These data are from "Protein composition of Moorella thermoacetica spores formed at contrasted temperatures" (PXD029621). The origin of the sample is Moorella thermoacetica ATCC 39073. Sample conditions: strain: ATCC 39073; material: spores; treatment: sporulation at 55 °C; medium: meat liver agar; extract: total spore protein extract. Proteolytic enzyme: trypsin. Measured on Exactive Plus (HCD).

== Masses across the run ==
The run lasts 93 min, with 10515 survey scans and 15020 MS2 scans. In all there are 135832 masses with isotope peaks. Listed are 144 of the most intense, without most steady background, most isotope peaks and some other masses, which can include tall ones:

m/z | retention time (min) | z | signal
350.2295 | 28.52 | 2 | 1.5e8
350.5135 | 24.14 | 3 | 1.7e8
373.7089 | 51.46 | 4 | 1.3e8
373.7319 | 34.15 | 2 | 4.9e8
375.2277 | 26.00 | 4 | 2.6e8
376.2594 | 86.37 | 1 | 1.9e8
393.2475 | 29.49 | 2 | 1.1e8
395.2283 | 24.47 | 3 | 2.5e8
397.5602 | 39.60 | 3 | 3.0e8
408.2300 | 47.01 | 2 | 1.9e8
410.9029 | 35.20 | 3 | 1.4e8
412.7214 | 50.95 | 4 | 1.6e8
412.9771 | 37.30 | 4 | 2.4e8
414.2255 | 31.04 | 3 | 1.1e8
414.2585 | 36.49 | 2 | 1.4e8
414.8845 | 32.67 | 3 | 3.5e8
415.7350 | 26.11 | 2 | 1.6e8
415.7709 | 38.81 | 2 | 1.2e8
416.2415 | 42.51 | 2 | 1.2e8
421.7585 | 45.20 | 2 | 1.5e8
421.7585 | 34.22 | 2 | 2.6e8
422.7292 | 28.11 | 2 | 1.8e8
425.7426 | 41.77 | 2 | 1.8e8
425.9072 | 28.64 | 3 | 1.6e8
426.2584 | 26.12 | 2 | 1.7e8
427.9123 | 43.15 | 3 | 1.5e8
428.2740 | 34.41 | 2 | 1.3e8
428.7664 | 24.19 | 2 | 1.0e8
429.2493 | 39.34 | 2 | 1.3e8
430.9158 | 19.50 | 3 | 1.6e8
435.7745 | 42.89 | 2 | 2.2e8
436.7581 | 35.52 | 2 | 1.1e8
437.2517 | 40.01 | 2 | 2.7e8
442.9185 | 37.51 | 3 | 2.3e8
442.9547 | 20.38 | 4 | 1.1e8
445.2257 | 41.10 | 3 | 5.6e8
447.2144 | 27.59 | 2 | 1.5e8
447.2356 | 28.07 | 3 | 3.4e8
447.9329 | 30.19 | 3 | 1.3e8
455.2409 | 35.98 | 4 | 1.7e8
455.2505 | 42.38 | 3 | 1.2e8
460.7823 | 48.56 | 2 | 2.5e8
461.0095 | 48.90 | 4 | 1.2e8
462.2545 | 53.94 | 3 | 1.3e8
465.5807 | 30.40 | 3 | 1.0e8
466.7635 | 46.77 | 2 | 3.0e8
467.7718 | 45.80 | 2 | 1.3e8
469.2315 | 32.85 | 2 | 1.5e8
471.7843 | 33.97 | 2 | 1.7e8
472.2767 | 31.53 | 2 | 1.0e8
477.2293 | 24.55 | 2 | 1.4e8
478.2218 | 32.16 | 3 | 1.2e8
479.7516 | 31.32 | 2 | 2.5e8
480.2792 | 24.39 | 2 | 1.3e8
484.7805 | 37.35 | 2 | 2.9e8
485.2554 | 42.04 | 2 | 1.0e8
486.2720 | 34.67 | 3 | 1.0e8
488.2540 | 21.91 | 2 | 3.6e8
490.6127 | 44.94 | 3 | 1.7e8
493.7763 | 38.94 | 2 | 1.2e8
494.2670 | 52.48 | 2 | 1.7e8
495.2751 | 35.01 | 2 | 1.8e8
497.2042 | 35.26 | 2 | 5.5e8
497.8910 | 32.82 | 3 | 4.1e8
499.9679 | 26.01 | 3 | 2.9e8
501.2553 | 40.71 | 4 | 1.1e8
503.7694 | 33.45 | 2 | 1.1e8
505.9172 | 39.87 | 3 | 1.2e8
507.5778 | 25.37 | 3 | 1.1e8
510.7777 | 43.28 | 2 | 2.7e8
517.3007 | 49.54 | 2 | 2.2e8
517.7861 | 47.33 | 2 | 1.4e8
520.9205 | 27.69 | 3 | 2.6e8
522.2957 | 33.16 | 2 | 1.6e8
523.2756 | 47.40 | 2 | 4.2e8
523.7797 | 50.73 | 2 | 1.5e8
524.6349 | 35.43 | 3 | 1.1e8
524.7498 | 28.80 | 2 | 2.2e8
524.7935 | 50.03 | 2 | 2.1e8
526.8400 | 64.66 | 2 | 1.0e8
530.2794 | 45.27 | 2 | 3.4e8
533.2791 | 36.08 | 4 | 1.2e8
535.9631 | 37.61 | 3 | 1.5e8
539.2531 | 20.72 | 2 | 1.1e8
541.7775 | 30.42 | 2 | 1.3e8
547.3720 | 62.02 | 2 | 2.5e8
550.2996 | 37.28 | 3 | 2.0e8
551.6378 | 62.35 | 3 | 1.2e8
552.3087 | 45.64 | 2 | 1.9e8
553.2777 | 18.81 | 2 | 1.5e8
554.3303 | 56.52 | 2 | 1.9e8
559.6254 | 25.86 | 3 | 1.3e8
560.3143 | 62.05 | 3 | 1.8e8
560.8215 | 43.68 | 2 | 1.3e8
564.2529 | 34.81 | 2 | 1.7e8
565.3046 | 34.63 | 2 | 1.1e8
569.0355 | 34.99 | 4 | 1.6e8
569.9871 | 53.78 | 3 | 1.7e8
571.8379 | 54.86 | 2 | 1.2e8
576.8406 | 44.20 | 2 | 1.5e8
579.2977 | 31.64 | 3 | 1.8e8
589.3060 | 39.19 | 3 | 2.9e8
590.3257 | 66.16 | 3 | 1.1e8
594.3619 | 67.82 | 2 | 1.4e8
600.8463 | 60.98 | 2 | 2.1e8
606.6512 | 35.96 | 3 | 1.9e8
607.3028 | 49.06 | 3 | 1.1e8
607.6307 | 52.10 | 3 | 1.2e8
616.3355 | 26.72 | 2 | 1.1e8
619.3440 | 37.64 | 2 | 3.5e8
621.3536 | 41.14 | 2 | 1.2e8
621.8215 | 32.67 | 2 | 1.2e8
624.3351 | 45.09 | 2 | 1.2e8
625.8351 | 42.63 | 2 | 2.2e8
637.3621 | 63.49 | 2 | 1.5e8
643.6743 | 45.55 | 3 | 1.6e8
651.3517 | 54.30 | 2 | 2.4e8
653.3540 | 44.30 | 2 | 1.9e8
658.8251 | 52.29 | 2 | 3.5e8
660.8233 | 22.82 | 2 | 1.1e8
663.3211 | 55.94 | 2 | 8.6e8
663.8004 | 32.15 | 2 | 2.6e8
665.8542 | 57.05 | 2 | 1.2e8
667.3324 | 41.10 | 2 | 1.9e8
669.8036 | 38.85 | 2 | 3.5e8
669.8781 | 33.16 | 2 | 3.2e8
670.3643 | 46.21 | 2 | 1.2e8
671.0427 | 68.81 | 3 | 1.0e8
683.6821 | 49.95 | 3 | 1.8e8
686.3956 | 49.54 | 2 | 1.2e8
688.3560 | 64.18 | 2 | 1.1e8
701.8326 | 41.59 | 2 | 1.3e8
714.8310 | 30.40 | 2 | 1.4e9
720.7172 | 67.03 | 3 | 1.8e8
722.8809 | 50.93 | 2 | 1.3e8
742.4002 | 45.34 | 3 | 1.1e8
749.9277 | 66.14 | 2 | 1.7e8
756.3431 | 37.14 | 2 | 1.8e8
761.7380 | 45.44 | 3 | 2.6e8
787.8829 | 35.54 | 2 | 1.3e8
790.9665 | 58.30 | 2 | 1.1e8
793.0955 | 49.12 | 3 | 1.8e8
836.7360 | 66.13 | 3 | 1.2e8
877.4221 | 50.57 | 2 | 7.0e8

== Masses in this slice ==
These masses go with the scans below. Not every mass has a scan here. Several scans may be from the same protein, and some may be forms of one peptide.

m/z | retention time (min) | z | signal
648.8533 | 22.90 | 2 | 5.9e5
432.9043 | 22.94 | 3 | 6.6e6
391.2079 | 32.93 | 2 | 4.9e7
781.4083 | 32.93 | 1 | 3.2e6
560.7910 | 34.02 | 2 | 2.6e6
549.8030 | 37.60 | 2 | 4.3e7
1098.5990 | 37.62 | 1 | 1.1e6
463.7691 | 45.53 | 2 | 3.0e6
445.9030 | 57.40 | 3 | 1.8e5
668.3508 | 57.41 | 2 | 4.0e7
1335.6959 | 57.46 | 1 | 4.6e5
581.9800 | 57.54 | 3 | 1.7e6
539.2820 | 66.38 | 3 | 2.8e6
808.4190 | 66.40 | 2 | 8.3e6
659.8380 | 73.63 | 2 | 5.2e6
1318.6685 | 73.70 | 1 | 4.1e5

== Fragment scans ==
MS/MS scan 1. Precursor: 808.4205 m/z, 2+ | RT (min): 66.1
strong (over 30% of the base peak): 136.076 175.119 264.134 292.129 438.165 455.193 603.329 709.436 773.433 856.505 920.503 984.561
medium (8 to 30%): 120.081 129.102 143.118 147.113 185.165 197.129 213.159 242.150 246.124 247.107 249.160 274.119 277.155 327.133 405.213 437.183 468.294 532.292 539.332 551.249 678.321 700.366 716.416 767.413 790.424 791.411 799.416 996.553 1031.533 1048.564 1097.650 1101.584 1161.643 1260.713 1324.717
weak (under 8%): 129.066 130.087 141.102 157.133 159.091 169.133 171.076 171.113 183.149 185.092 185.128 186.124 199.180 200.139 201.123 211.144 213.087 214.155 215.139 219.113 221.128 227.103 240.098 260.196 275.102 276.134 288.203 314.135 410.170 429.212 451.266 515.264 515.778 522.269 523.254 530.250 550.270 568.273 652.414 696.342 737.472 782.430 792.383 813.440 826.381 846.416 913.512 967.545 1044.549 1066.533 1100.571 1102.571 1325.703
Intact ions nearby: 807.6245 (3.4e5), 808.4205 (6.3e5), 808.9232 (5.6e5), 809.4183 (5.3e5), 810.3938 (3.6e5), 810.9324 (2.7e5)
Sequence: QYYLQFGIAPM[Oxidation]IR
Chance of being right: 99%
Not ruled out: none found
Protein: DsrC-like protein (Moth_1632, Q2RI05)
Marked peaks: 120.081 immonium F, 136.076 immonium Y, 143.118 int. GI-CO, 157.133 int. IA-CO, 171.113 int. GI, 175.119 y1, 185.128 int. IA, 214.155 int. LQ-CO, 242.150 int. LQ, 249.160 int. YL-CO, 264.134 a2, 274.119 b2-H2O, 275.102 b2-NH3, 276.134 int. QF, 277.155 int. YL, 288.203 y2, 292.129 b2, 327.133 int. YY, 405.213 int. YLQ, 437.183 b3-H2O, 438.165 b3-NH3, 455.193 b3, 468.294 y4-CH4SO, 515.264 y4-NH3, 532.292 y4, 539.332 y5-CH4SO, 550.270 b4-H2O, 551.249 b4-NH3, 568.273 b4, 603.329 y5, 652.414 y6-CH4SO, 678.321 b5-H2O, 696.342 b5, 709.436 y7-CH4SO, 716.416 y6, 773.433 y7, 799.416 precursor-H2O^2+, 826.381 b6-NH3, 856.505 y8-CH4SO, 920.503 y8, 984.561 y9-CH4SO, 1031.533 y9-NH3, 1048.564 y9, 1066.533 b9-H2O, 1097.650 y10-CH4SO, 1161.643 y10, 1260.713 y11-CH4SO, 1324.717 y11

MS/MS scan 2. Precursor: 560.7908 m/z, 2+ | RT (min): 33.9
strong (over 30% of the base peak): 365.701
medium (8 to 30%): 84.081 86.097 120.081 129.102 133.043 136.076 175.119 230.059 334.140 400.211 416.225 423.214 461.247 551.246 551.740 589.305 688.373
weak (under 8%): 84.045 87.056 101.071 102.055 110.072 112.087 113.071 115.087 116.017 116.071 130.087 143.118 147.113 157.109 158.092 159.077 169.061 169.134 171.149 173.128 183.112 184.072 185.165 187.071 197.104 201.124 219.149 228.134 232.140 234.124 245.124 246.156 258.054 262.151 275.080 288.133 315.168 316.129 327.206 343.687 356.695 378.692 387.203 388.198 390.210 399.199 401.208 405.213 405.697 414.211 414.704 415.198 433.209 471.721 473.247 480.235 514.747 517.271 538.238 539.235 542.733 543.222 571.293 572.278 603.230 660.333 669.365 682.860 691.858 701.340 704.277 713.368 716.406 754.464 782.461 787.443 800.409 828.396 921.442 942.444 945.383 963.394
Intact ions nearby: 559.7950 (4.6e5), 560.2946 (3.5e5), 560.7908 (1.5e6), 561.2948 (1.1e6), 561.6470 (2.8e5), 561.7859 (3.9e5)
Sequence: EGFVVQAGTGR
Chance of being right: 99%
Not ruled out: none found
Protein: Methionyl-tRNA formyltransferase (fmt, Q2RK24)
Marked peaks: 84.045 immonium E-H2O, 101.071 immonium Q, 102.055 a1, 112.087 immonium R-NH3, 120.081 immonium F, 157.109 y1-H2O, 158.092 y1-NH3, 159.077 a2, 169.061 b2-H2O, 175.119 y1, 187.071 b2, 232.140 y2, 316.129 b3-H2O, 334.140 b3, 390.210 y4, 405.213 a4, 415.198 b4-H2O, 433.209 b4, 461.247 y5, 571.293 y6-H2O, 572.278 y6-NH3, 589.305 y6, 660.333 b6, 688.373 y7, 713.368 b7-H2O, 787.443 y8

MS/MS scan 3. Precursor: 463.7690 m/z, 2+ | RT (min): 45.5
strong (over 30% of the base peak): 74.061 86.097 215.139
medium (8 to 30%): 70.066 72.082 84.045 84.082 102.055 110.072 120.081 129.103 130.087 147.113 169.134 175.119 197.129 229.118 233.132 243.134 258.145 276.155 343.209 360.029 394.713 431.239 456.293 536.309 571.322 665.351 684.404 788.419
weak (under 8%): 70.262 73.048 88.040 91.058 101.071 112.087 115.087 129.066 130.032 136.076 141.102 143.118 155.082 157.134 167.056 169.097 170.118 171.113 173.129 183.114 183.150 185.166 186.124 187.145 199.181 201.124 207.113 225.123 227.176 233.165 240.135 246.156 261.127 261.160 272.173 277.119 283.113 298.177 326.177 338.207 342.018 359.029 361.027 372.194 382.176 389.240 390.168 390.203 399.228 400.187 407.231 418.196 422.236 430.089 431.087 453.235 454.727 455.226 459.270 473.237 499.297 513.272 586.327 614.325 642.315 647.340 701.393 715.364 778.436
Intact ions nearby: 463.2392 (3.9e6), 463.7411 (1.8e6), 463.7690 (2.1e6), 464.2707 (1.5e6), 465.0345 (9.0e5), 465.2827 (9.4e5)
Sequence: EILDLPAR
Chance of being right: 99%
Not ruled out: none found
Protein: Methionyl-tRNA formyltransferase (fmt, Q2RK24)
Marked peaks: 70.066 immonium P, 84.045 immonium E-H2O, 86.097 immonium L/I, 88.040 immonium D, 102.055 a1, 112.087 immonium R-NH3, 175.119 y1, 215.139 a2, 225.123 b2-H2O, 243.134 b2, 246.156 y2, 338.207 b3-H2O, 343.209 y3, 453.235 b4-H2O, 456.293 y4, 571.322 y5, 684.404 y6
Probable second peptide in the scan: M[Oxidation]LEFLEK, 2+, precursor 463.24. Ions: 147.113 y1, 261.127 b2, 276.155 y2, 389.240 y3, 390.168 b3, 536.309 y4, 665.351 y5, 778.436 y6

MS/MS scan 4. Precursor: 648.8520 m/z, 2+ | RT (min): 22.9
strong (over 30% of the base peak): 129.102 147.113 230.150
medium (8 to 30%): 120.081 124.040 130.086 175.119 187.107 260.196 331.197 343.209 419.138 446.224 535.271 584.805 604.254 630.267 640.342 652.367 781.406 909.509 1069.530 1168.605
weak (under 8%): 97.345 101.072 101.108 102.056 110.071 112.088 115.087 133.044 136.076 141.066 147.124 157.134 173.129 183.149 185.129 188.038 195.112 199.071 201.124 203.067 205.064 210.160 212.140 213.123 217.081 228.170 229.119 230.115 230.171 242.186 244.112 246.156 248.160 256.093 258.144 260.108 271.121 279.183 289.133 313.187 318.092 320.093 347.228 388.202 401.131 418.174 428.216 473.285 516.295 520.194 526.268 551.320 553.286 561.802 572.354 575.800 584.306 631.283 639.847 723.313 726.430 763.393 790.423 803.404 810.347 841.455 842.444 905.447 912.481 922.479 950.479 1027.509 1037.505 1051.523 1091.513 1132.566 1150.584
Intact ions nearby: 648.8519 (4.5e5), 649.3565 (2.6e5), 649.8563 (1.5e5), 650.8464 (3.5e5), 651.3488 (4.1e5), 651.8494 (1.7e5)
Sequence: KVC[Carbamidomethyl]KETGFSLK
Chance of being right: 99%
Not ruled out: none found
Protein: DsrC-like protein (Moth_1632, Q2RI05)
Marked peaks: 101.108 a1, 102.056 immonium E, 120.081 immonium F, 129.102 y1-H2O, 130.086 y1-NH3, 133.044 immonium C(cam), 147.113 y1, 210.160 b2-H2O, 228.170 b2, 242.186 y2-H2O, 260.196 y2, 347.228 y3, 388.202 b3, 418.174 int. C[Carbamidomethyl]KE, 516.295 b4, 526.268 y9-H2O^2+, 535.271 y9^2+, 551.320 y5, 575.800 b10^2+, 584.805 y10^2+, 639.847 precursor-H2O^2+, 640.342 precursor-NH3^2+, 652.367 y6, 763.393 y7-H2O, 781.406 y7, 803.404 b7, 909.509 y8, 922.479 a8, 950.479 b8, 1037.505 b9, 1051.523 y9-H2O, 1069.530 y9, 1132.566 b10-H2O, 1150.584 b10, 1168.605 y10
Probable second peptide in the scan: GM[Oxidation]DADAM[Oxidation]VQVAR, 2+, precursor 648.29. Ions: 175.119 y1, 205.064 b2, 246.156 y2, 320.093 b3, 473.285 y4, 572.354 y5, 790.423 y7, 905.447 y8, 1091.513 y10

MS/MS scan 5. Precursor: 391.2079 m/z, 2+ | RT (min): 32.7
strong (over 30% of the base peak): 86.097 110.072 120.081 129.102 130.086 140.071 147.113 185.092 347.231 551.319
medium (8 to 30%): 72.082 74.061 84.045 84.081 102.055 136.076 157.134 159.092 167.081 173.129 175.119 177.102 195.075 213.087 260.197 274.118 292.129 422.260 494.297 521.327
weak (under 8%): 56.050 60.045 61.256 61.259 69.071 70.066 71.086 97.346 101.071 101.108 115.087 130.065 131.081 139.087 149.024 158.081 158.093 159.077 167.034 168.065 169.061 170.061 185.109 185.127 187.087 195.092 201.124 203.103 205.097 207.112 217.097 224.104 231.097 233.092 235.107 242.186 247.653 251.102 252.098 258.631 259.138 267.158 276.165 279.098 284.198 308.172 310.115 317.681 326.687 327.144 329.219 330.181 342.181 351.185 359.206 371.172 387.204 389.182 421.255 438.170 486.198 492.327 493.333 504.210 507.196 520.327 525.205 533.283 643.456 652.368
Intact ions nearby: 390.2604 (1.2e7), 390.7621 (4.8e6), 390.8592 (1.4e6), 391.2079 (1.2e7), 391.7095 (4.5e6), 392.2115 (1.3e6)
Compared with scan 4, this peptide measures about 515.29 Da lighter. The peaks in common include that scan's y1, y2, y3, y5 and y6.
Sequence: ETGFSLK
Chance of being right: 99%
Not ruled out: none found
Protein: DsrC-like protein (Moth_1632, Q2RI05)
Marked peaks: 60.045 immonium S, 74.061 immonium T, 84.045 immonium E-H2O, 84.081 immonium K-NH3, 86.097 immonium L/I, 101.108 immonium K, 102.055 a1, 120.081 immonium F, 129.102 y1-H2O, 130.086 y1-NH3, 131.081 int. TG-CO, 147.113 y1, 159.077 int. TG, 173.129 int. SL-CO, 177.102 int. GF-CO, 201.124 int. SL, 203.103 a2, 205.097 int. GF, 207.112 int. FS-CO, 213.087 b2-H2O, 217.097 int. FS-H2O, 231.097 b2, 235.107 int. FS, 242.186 y2-H2O, 247.653 y4^2+, 260.197 y2, 267.158 y5-H2O^2+, 274.118 int. GFS-H2O, 276.165 y5^2+, 292.129 int. GFS, 317.681 y6-H2O^2+, 326.687 y6^2+, 329.219 y3-H2O, 347.231 y3, 494.297 y4, 504.210 b5-H2O, 551.319 y5, 652.368 y6

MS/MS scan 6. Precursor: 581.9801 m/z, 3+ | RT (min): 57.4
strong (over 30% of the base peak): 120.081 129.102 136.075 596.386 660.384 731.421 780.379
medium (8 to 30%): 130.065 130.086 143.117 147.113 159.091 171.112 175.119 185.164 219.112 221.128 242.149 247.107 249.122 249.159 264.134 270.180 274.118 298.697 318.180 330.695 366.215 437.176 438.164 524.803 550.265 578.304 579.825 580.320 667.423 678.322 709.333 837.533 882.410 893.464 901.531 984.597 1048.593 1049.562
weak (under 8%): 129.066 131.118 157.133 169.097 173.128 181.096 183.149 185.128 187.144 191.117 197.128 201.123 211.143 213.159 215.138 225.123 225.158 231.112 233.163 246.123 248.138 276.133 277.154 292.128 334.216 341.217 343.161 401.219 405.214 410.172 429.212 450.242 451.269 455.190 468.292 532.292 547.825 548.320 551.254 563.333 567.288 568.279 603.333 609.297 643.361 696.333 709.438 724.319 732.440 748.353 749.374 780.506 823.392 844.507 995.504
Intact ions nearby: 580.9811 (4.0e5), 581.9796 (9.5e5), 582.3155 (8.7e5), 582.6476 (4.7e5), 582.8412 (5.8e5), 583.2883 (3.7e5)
Compared with scan 1, the neutral mass is about 128.09 Da heavier. Recurring here: that scan's b2, b3, b4 and b5. Moved by the same mass: that scan's y4 to 660.384 (y5 here), y5 to 731.421 (y6 here), y6 to 844.507 (y7 here), y7 to 901.531 (y8 here), y8 to 1048.593 (y9 here).
Sequence: QYYLQFGIAPM[Oxidation]IRK
Chance of being right: 99%
Not ruled out: none found
Protein: DsrC-like protein (Moth_1632, Q2RI05)
Marked peaks: 120.081 immonium F, 129.102 y1-H2O, 130.086 y1-NH3, 136.075 immonium Y, 143.117 int. GI-CO, 147.113 y1, 157.133 int. IA-CO, 169.097 int. AP, 171.112 int. GI, 185.128 int. IA, 242.149 int. LQ, 248.138 int. QF-CO, 249.159 int. YL-CO, 264.134 a2, 274.118 b2-H2O, 276.133 int. QF, 277.154 int. YL, 292.128 b2, 298.697 y5-CH4SO^2+, 318.180 int. FGI, 330.695 y5^2+, 334.216 y6-CH4SO^2+, 366.215 y6^2+, 405.214 int. YLQ, 437.176 b3-H2O, 438.164 b3-NH3, 451.269 y8^2+, 455.190 b3, 524.803 y9^2+, 550.265 b4-H2O, 551.254 b4-NH3, 563.333 y4, 568.279 b4, 580.320 y10-NH3^2+, 596.386 y5-CH4SO, 643.361 y5-NH3, 660.384 y5, 667.423 y6-CH4SO, 678.322 b5-H2O, 696.333 b5, 731.421 y6, 780.506 y7-CH4SO, 837.533 y8-CH4SO, 844.507 y7, 882.410 b7-H2O, 901.531 y8, 984.597 y9-CH4SO, 995.504 b8-H2O, 1048.593 y9

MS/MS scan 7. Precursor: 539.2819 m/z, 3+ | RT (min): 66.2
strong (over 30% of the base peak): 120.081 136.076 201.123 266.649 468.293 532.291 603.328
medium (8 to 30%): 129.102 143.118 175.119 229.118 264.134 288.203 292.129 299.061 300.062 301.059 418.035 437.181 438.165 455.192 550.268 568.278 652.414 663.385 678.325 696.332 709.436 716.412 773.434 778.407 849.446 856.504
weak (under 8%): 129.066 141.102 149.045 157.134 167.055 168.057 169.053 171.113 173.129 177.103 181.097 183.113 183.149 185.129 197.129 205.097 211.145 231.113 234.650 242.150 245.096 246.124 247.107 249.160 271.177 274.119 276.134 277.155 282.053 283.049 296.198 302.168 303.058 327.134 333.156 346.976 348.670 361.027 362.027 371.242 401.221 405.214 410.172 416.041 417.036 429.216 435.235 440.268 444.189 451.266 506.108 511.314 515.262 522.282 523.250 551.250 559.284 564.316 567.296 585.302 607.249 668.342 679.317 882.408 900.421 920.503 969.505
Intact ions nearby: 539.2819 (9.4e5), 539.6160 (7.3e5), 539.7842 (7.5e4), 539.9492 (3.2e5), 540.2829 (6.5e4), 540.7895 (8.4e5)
Same neutral mass as scan 1, in a different charge state and at about the same time. The peaks in common include that scan's b5, y1, y2, y4, y5, y6, y7 and y8.
Sequence: QYYLQFGIAPM[Oxidation]IR
Chance of being right: 99%
Not ruled out: none found
Protein: DsrC-like protein (Moth_1632, Q2RI05)
Marked peaks: 120.081 immonium F, 136.076 immonium Y, 143.118 int. GI-CO, 157.134 int. IA-CO, 171.113 int. GI, 175.119 y1, 177.103 int. FG-CO, 185.129 int. IA, 205.097 int. FG, 234.650 y4-CH4SO^2+, 242.150 int. LQ, 245.096 int. PM[Oxidation], 249.160 int. YL-CO, 264.134 a2, 266.649 y4^2+, 271.177 y2-NH3, 274.119 b2-H2O, 276.134 int. QF, 277.155 int. YL, 288.203 y2, 292.129 b2, 302.168 y5^2+, 327.134 int. YY, 333.156 int. QFG, 371.242 y3-CH4SO, 405.214 int. YLQ, 429.216 int. IAPM[Oxidation], 435.235 y3, 437.181 b3-H2O, 438.165 b3-NH3, 455.192 b3, 468.293 y4-CH4SO, 515.262 y4-NH3, 532.291 y4, 550.268 b4-H2O, 551.250 b4-NH3, 568.278 b4, 603.328 y5, 652.414 y6-CH4SO, 668.342 a5, 678.325 b5-H2O, 696.332 b5, 709.436 y7-CH4SO, 716.412 y6, 773.434 y7, 856.504 y8-CH4SO, 882.408 b7-H2O, 900.421 b7, 920.503 y8
Probable second peptide in the scan: DIADVFEIR, 2+, precursor 539.28. Ions: 229.118 b2, 564.316 y4, 663.385 y5, 778.407 y6, 849.446 y7

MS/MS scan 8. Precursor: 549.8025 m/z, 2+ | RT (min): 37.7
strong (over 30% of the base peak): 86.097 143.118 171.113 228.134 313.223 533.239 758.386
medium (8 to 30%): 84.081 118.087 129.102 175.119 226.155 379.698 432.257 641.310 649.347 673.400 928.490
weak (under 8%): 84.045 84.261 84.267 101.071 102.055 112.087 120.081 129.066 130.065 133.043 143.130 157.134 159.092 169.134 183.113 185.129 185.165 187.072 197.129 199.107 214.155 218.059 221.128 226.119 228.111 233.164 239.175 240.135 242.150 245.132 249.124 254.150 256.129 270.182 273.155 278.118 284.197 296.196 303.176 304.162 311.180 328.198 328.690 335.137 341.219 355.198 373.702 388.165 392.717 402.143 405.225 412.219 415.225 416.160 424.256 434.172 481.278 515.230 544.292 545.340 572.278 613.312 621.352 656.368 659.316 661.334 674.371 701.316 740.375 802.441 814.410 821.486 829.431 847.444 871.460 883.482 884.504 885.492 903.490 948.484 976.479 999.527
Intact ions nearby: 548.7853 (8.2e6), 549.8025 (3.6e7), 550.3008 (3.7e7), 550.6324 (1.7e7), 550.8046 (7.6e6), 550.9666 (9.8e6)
Sequence: VAGLPKPTGC[Carbamidomethyl]V
Chance of being right: 99%
Not ruled out: none found
Protein: DsrC-like protein (Moth_1632, Q2RI05)
Marked peaks: 84.081 immonium K-NH3, 86.097 immonium L/I, 101.071 int. AG-CO, 118.087 y1, 129.066 int. AG, 133.043 immonium C(cam), 143.118 a2, 171.113 b2, 199.107 int. PT, 218.059 int. GC[Carbamidomethyl], 226.155 int. PK, 228.134 b3, 242.150 int. AGL, 256.129 int. PTG, 278.118 y2, 313.223 a4, 335.137 y3, 341.219 b4, 379.698 y7^2+, 416.160 int. PTGC[Carbamidomethyl], 424.256 int. PKPT, 481.278 int. PKPTG, 515.230 y5-H2O, 533.239 y5, 641.310 int. PKPTGC[Carbamidomethyl], 661.334 y6, 740.375 y7-H2O, 758.386 y7, 821.486 b9, 871.460 y8, 928.490 y9, 999.527 y10
Probable second peptide in the scan: TFRPFPTEQIKER, 3+, precursor 550.30. Ions: 175.119 y1, 249.124 b2, 304.162 y2, 405.225 b3, 432.257 y3, 545.340 y4, 649.347 b5, 673.400 y5, 802.441 y6, 847.444 b7, 903.490 y7

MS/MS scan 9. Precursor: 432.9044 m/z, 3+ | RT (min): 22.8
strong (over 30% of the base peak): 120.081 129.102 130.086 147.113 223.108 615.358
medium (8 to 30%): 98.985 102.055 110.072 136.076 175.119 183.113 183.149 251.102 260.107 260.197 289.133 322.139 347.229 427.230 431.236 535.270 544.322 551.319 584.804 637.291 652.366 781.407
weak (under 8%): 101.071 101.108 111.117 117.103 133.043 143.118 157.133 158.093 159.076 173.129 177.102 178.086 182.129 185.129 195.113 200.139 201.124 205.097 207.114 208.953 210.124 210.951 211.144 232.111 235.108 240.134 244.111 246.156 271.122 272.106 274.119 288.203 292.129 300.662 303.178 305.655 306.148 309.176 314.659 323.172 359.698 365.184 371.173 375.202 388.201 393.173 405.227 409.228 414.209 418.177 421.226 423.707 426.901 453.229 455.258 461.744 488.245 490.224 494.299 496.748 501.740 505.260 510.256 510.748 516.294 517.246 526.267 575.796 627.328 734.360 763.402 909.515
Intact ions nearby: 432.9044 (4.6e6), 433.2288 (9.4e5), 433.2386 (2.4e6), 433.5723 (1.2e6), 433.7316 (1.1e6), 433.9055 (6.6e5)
Same neutral mass as scan 4, in a different charge state and at about the same time. Shared peaks include scan 4's y1, y2, y3, y5, y6, y7, y9^2+ and y10^2+.
Sequence: KVC[Carbamidomethyl]KETGFSLK
Chance of being right: 99%
Not ruled out: none found
Protein: DsrC-like protein (Moth_1632, Q2RI05)
Marked peaks: 101.108 a1, 102.055 immonium E, 120.081 immonium F, 129.102 y1-H2O, 130.086 y1-NH3, 133.043 immonium C(cam), 147.113 y1, 211.144 b2-NH3, 260.197 y2, 274.119 int. GFS-H2O, 292.129 int. GFS, 314.659 b5-NH3^2+, 323.172 b5^2+, 347.229 y3, 365.184 b6-NH3^2+, 371.173 b3-NH3, 388.201 b3, 393.173 int. TGFS, 418.177 int. C[Carbamidomethyl]KE, 426.901 precursor-H2O^3+, 427.230 precursor-NH3^3+, 455.258 y8^2+, 494.299 y4, 510.256 b9-H2O^2+, 510.748 b9-NH3^2+, 516.294 b4, 517.246 int. VC[Carbamidomethyl]KE, 526.267 y9-H2O^2+, 535.270 y9^2+, 551.319 y5, 575.796 b10^2+, 584.804 y10^2+, 627.328 b5-H2O, 652.366 y6, 763.402 y7-H2O, 781.407 y7

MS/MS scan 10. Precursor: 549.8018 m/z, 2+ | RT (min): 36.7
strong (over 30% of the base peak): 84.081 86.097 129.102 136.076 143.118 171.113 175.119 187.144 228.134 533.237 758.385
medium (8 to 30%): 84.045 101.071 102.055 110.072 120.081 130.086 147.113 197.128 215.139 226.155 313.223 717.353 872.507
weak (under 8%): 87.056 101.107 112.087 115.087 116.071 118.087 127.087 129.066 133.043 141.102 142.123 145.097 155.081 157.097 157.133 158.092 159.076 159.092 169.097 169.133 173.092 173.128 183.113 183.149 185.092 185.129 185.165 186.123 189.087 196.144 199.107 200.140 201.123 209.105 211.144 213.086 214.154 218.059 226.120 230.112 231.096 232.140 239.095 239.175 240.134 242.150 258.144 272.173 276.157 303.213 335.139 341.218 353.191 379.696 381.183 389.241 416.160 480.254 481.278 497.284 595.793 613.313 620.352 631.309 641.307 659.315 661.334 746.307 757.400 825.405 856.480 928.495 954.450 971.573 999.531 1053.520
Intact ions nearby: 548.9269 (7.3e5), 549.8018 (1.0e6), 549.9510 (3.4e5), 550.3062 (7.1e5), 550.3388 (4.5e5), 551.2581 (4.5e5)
Same precursor as scan 8. Shared peaks include scan 8's y1, y3, y5, y6, y7, y7^2+, y9 and y10.
Sequence: VAGLPKPTGC[Carbamidomethyl]V
Chance of being right: 99%
Not ruled out: none found
Protein: DsrC-like protein (Moth_1632, Q2RI05)
Marked peaks: 84.081 immonium K-NH3, 86.097 immonium L/I, 101.107 immonium K, 118.087 y1, 133.043 immonium C(cam), 143.118 a2, 171.113 b2, 200.140 a3, 228.134 b3, 242.150 int. AGL, 313.223 a4, 335.139 y3, 341.218 b4, 379.696 y7^2+, 416.160 int. PTGC[Carbamidomethyl], 481.278 int. PKPTG, 533.237 y5, 641.307 int. PKPTGC[Carbamidomethyl], 661.334 y6, 758.385 y7, 928.495 y9, 999.531 y10

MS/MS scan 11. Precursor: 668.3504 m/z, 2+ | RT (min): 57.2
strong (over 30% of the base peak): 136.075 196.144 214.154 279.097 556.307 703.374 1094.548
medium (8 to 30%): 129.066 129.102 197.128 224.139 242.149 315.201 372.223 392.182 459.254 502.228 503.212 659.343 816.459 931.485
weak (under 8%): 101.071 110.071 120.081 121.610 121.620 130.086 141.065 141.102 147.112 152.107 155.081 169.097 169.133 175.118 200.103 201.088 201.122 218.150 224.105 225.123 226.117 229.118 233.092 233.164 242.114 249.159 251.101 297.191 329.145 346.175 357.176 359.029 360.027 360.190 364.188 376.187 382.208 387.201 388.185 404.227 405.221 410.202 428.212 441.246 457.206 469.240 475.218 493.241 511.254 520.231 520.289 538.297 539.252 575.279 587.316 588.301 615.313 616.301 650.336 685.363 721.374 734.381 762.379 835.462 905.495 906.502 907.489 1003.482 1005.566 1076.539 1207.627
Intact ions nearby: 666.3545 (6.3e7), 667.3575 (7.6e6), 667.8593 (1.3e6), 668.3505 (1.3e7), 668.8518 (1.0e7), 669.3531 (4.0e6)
Sequence: QIYDLFPSGPAK
Chance of being right: 99%
Not ruled out: none found
Protein: DsrC-like protein (Moth_1632, Q2RI05)
Marked peaks: 101.071 a1, 120.081 immonium F, 129.102 y1-H2O, 130.086 y1-NH3, 136.075 immonium Y, 141.102 int. PA-CO, 147.112 y1, 155.081 int. GP, 169.097 int. PA, 201.122 y2-NH3, 214.154 a2, 218.150 y2, 224.139 b2-H2O, 225.123 b2-NH3, 226.117 int. GPA, 229.118 int. DL, 242.114 int. PSG, 242.149 b2, 251.101 int. YD-CO, 279.097 int. YD, 297.191 y3-H2O, 315.201 y3, 372.223 y4, 376.187 int. DLF, 387.201 b3-H2O, 388.185 b3-NH3, 392.182 int. IYD, 410.202 int. PSGPA, 441.246 y5-H2O, 459.254 y5, 502.228 b4-H2O, 503.212 b4-NH3, 538.297 y6-H2O, 539.252 int. YDLF, 556.307 y6, 615.313 b5-H2O, 616.301 b5-NH3, 659.343 precursor-H2O^2+, 685.363 y7-H2O, 703.374 y7, 762.379 b6-H2O, 816.459 y8, 931.485 y9, 1003.482 b9-H2O, 1076.539 y10-H2O, 1094.548 y10, 1207.627 y11

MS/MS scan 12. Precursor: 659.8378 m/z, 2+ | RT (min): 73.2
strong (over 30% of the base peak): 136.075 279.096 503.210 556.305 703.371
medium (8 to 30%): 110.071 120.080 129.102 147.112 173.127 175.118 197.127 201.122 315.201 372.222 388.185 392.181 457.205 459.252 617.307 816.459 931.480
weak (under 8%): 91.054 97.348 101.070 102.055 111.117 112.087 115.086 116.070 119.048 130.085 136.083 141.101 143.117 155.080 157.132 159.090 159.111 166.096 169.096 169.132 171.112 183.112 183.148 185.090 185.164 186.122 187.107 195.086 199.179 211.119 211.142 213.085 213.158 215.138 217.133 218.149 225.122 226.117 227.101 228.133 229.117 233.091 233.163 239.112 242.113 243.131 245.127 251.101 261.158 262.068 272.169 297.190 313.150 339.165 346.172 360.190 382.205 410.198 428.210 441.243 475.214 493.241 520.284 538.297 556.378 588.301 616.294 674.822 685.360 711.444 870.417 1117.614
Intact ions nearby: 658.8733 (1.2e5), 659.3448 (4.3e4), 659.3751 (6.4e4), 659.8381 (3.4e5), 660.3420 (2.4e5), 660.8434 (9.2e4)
Against scan 11, the neutral mass is about 17.03 Da lighter. Shared peaks include scan 11's y2, y3, y4, y5, y6, y7, y8 and y9. Moved by the same mass: that scan's b2 to 225.122.
Sequence: [Gln->pyro-Glu]-QIYDLFPSGPAK
Chance of being right: 99%
Not ruled out: none found
Protein: DsrC-like protein (Moth_1632, Q2RI05)
Marked peaks: 101.070 immonium Q, 120.080 immonium F, 129.102 y1-H2O, 130.085 y1-NH3, 136.075 immonium Y, 141.101 int. PA-CO, 147.112 y1, 155.080 int. GP, 169.096 int. PA, 185.090 int. PS, 197.127 a2, 201.122 y2-NH3, 217.133 int. FP-CO, 218.149 y2, 225.122 b2, 226.117 int. GPA, 229.117 int. DL, 233.163 int. LF-CO, 242.113 int. PSG, 245.127 int. FP, 251.101 int. YD-CO, 261.158 int. LF, 279.096 int. YD, 297.190 y3-H2O, 313.150 int. SGPA, 315.201 y3, 339.165 int. PSGP, 360.190 a3, 372.222 y4, 388.185 b3, 392.181 int. IYD, 410.198 int. PSGPA, 441.243 y5-H2O, 459.252 y5, 475.214 a4, 503.210 b4, 538.297 y6-H2O, 556.305 y6, 588.301 a5, 616.294 b5, 685.360 y7-H2O, 703.371 y7, 816.459 y8, 931.480 y9

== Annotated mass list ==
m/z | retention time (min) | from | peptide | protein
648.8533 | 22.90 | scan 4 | KVC[Carbamidomethyl]KETGFSLK | DsrC-like protein (Q2RI05)
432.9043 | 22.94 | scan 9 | KVC[Carbamidomethyl]KETGFSLK | DsrC-like protein (Q2RI05)
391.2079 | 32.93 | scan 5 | ETGFSLK | DsrC-like protein (Q2RI05)
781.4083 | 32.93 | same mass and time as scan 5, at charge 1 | ETGFSLK | DsrC-like protein (Q2RI05)
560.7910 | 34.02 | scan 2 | EGFVVQAGTGR | fmt
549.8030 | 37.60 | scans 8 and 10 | VAGLPKPTGC[Carbamidomethyl]V | DsrC-like protein (Q2RI05)
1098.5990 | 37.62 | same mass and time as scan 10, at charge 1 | VAGLPKPTGC[Carbamidomethyl]V | DsrC-like protein (Q2RI05)
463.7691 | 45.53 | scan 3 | EILDLPAR | fmt
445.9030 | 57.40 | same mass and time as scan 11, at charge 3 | QIYDLFPSGPAK | DsrC-like protein (Q2RI05)
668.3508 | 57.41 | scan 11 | QIYDLFPSGPAK | DsrC-like protein (Q2RI05)
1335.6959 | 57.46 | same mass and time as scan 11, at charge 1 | QIYDLFPSGPAK | DsrC-like protein (Q2RI05)
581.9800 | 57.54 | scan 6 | QYYLQFGIAPM[Oxidation]IRK | DsrC-like protein (Q2RI05)
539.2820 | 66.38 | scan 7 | QYYLQFGIAPM[Oxidation]IR | DsrC-like protein (Q2RI05)
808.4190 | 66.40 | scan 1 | QYYLQFGIAPM[Oxidation]IR | DsrC-like protein (Q2RI05)
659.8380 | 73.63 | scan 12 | [Gln->pyro-Glu]-QIYDLFPSGPAK | DsrC-like protein (Q2RI05)
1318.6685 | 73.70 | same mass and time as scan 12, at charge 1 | [Gln->pyro-Glu]-QIYDLFPSGPAK | DsrC-like protein (Q2RI05)

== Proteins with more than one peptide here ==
- Scans 1, 4, 5, 6, 7, 8, 9, 10, 11 and 12: 6 peptides of DsrC-like protein (Moth_1632, Q2RI05). These scans cover residues 55-90 and 95-105 of its 105 residues.
- Scans 2 and 3: 2 peptides of Methionyl-tRNA formyltransferase (fmt, Q2RK24). These scans cover residues 94-101 and 267-277 of its 311 residues.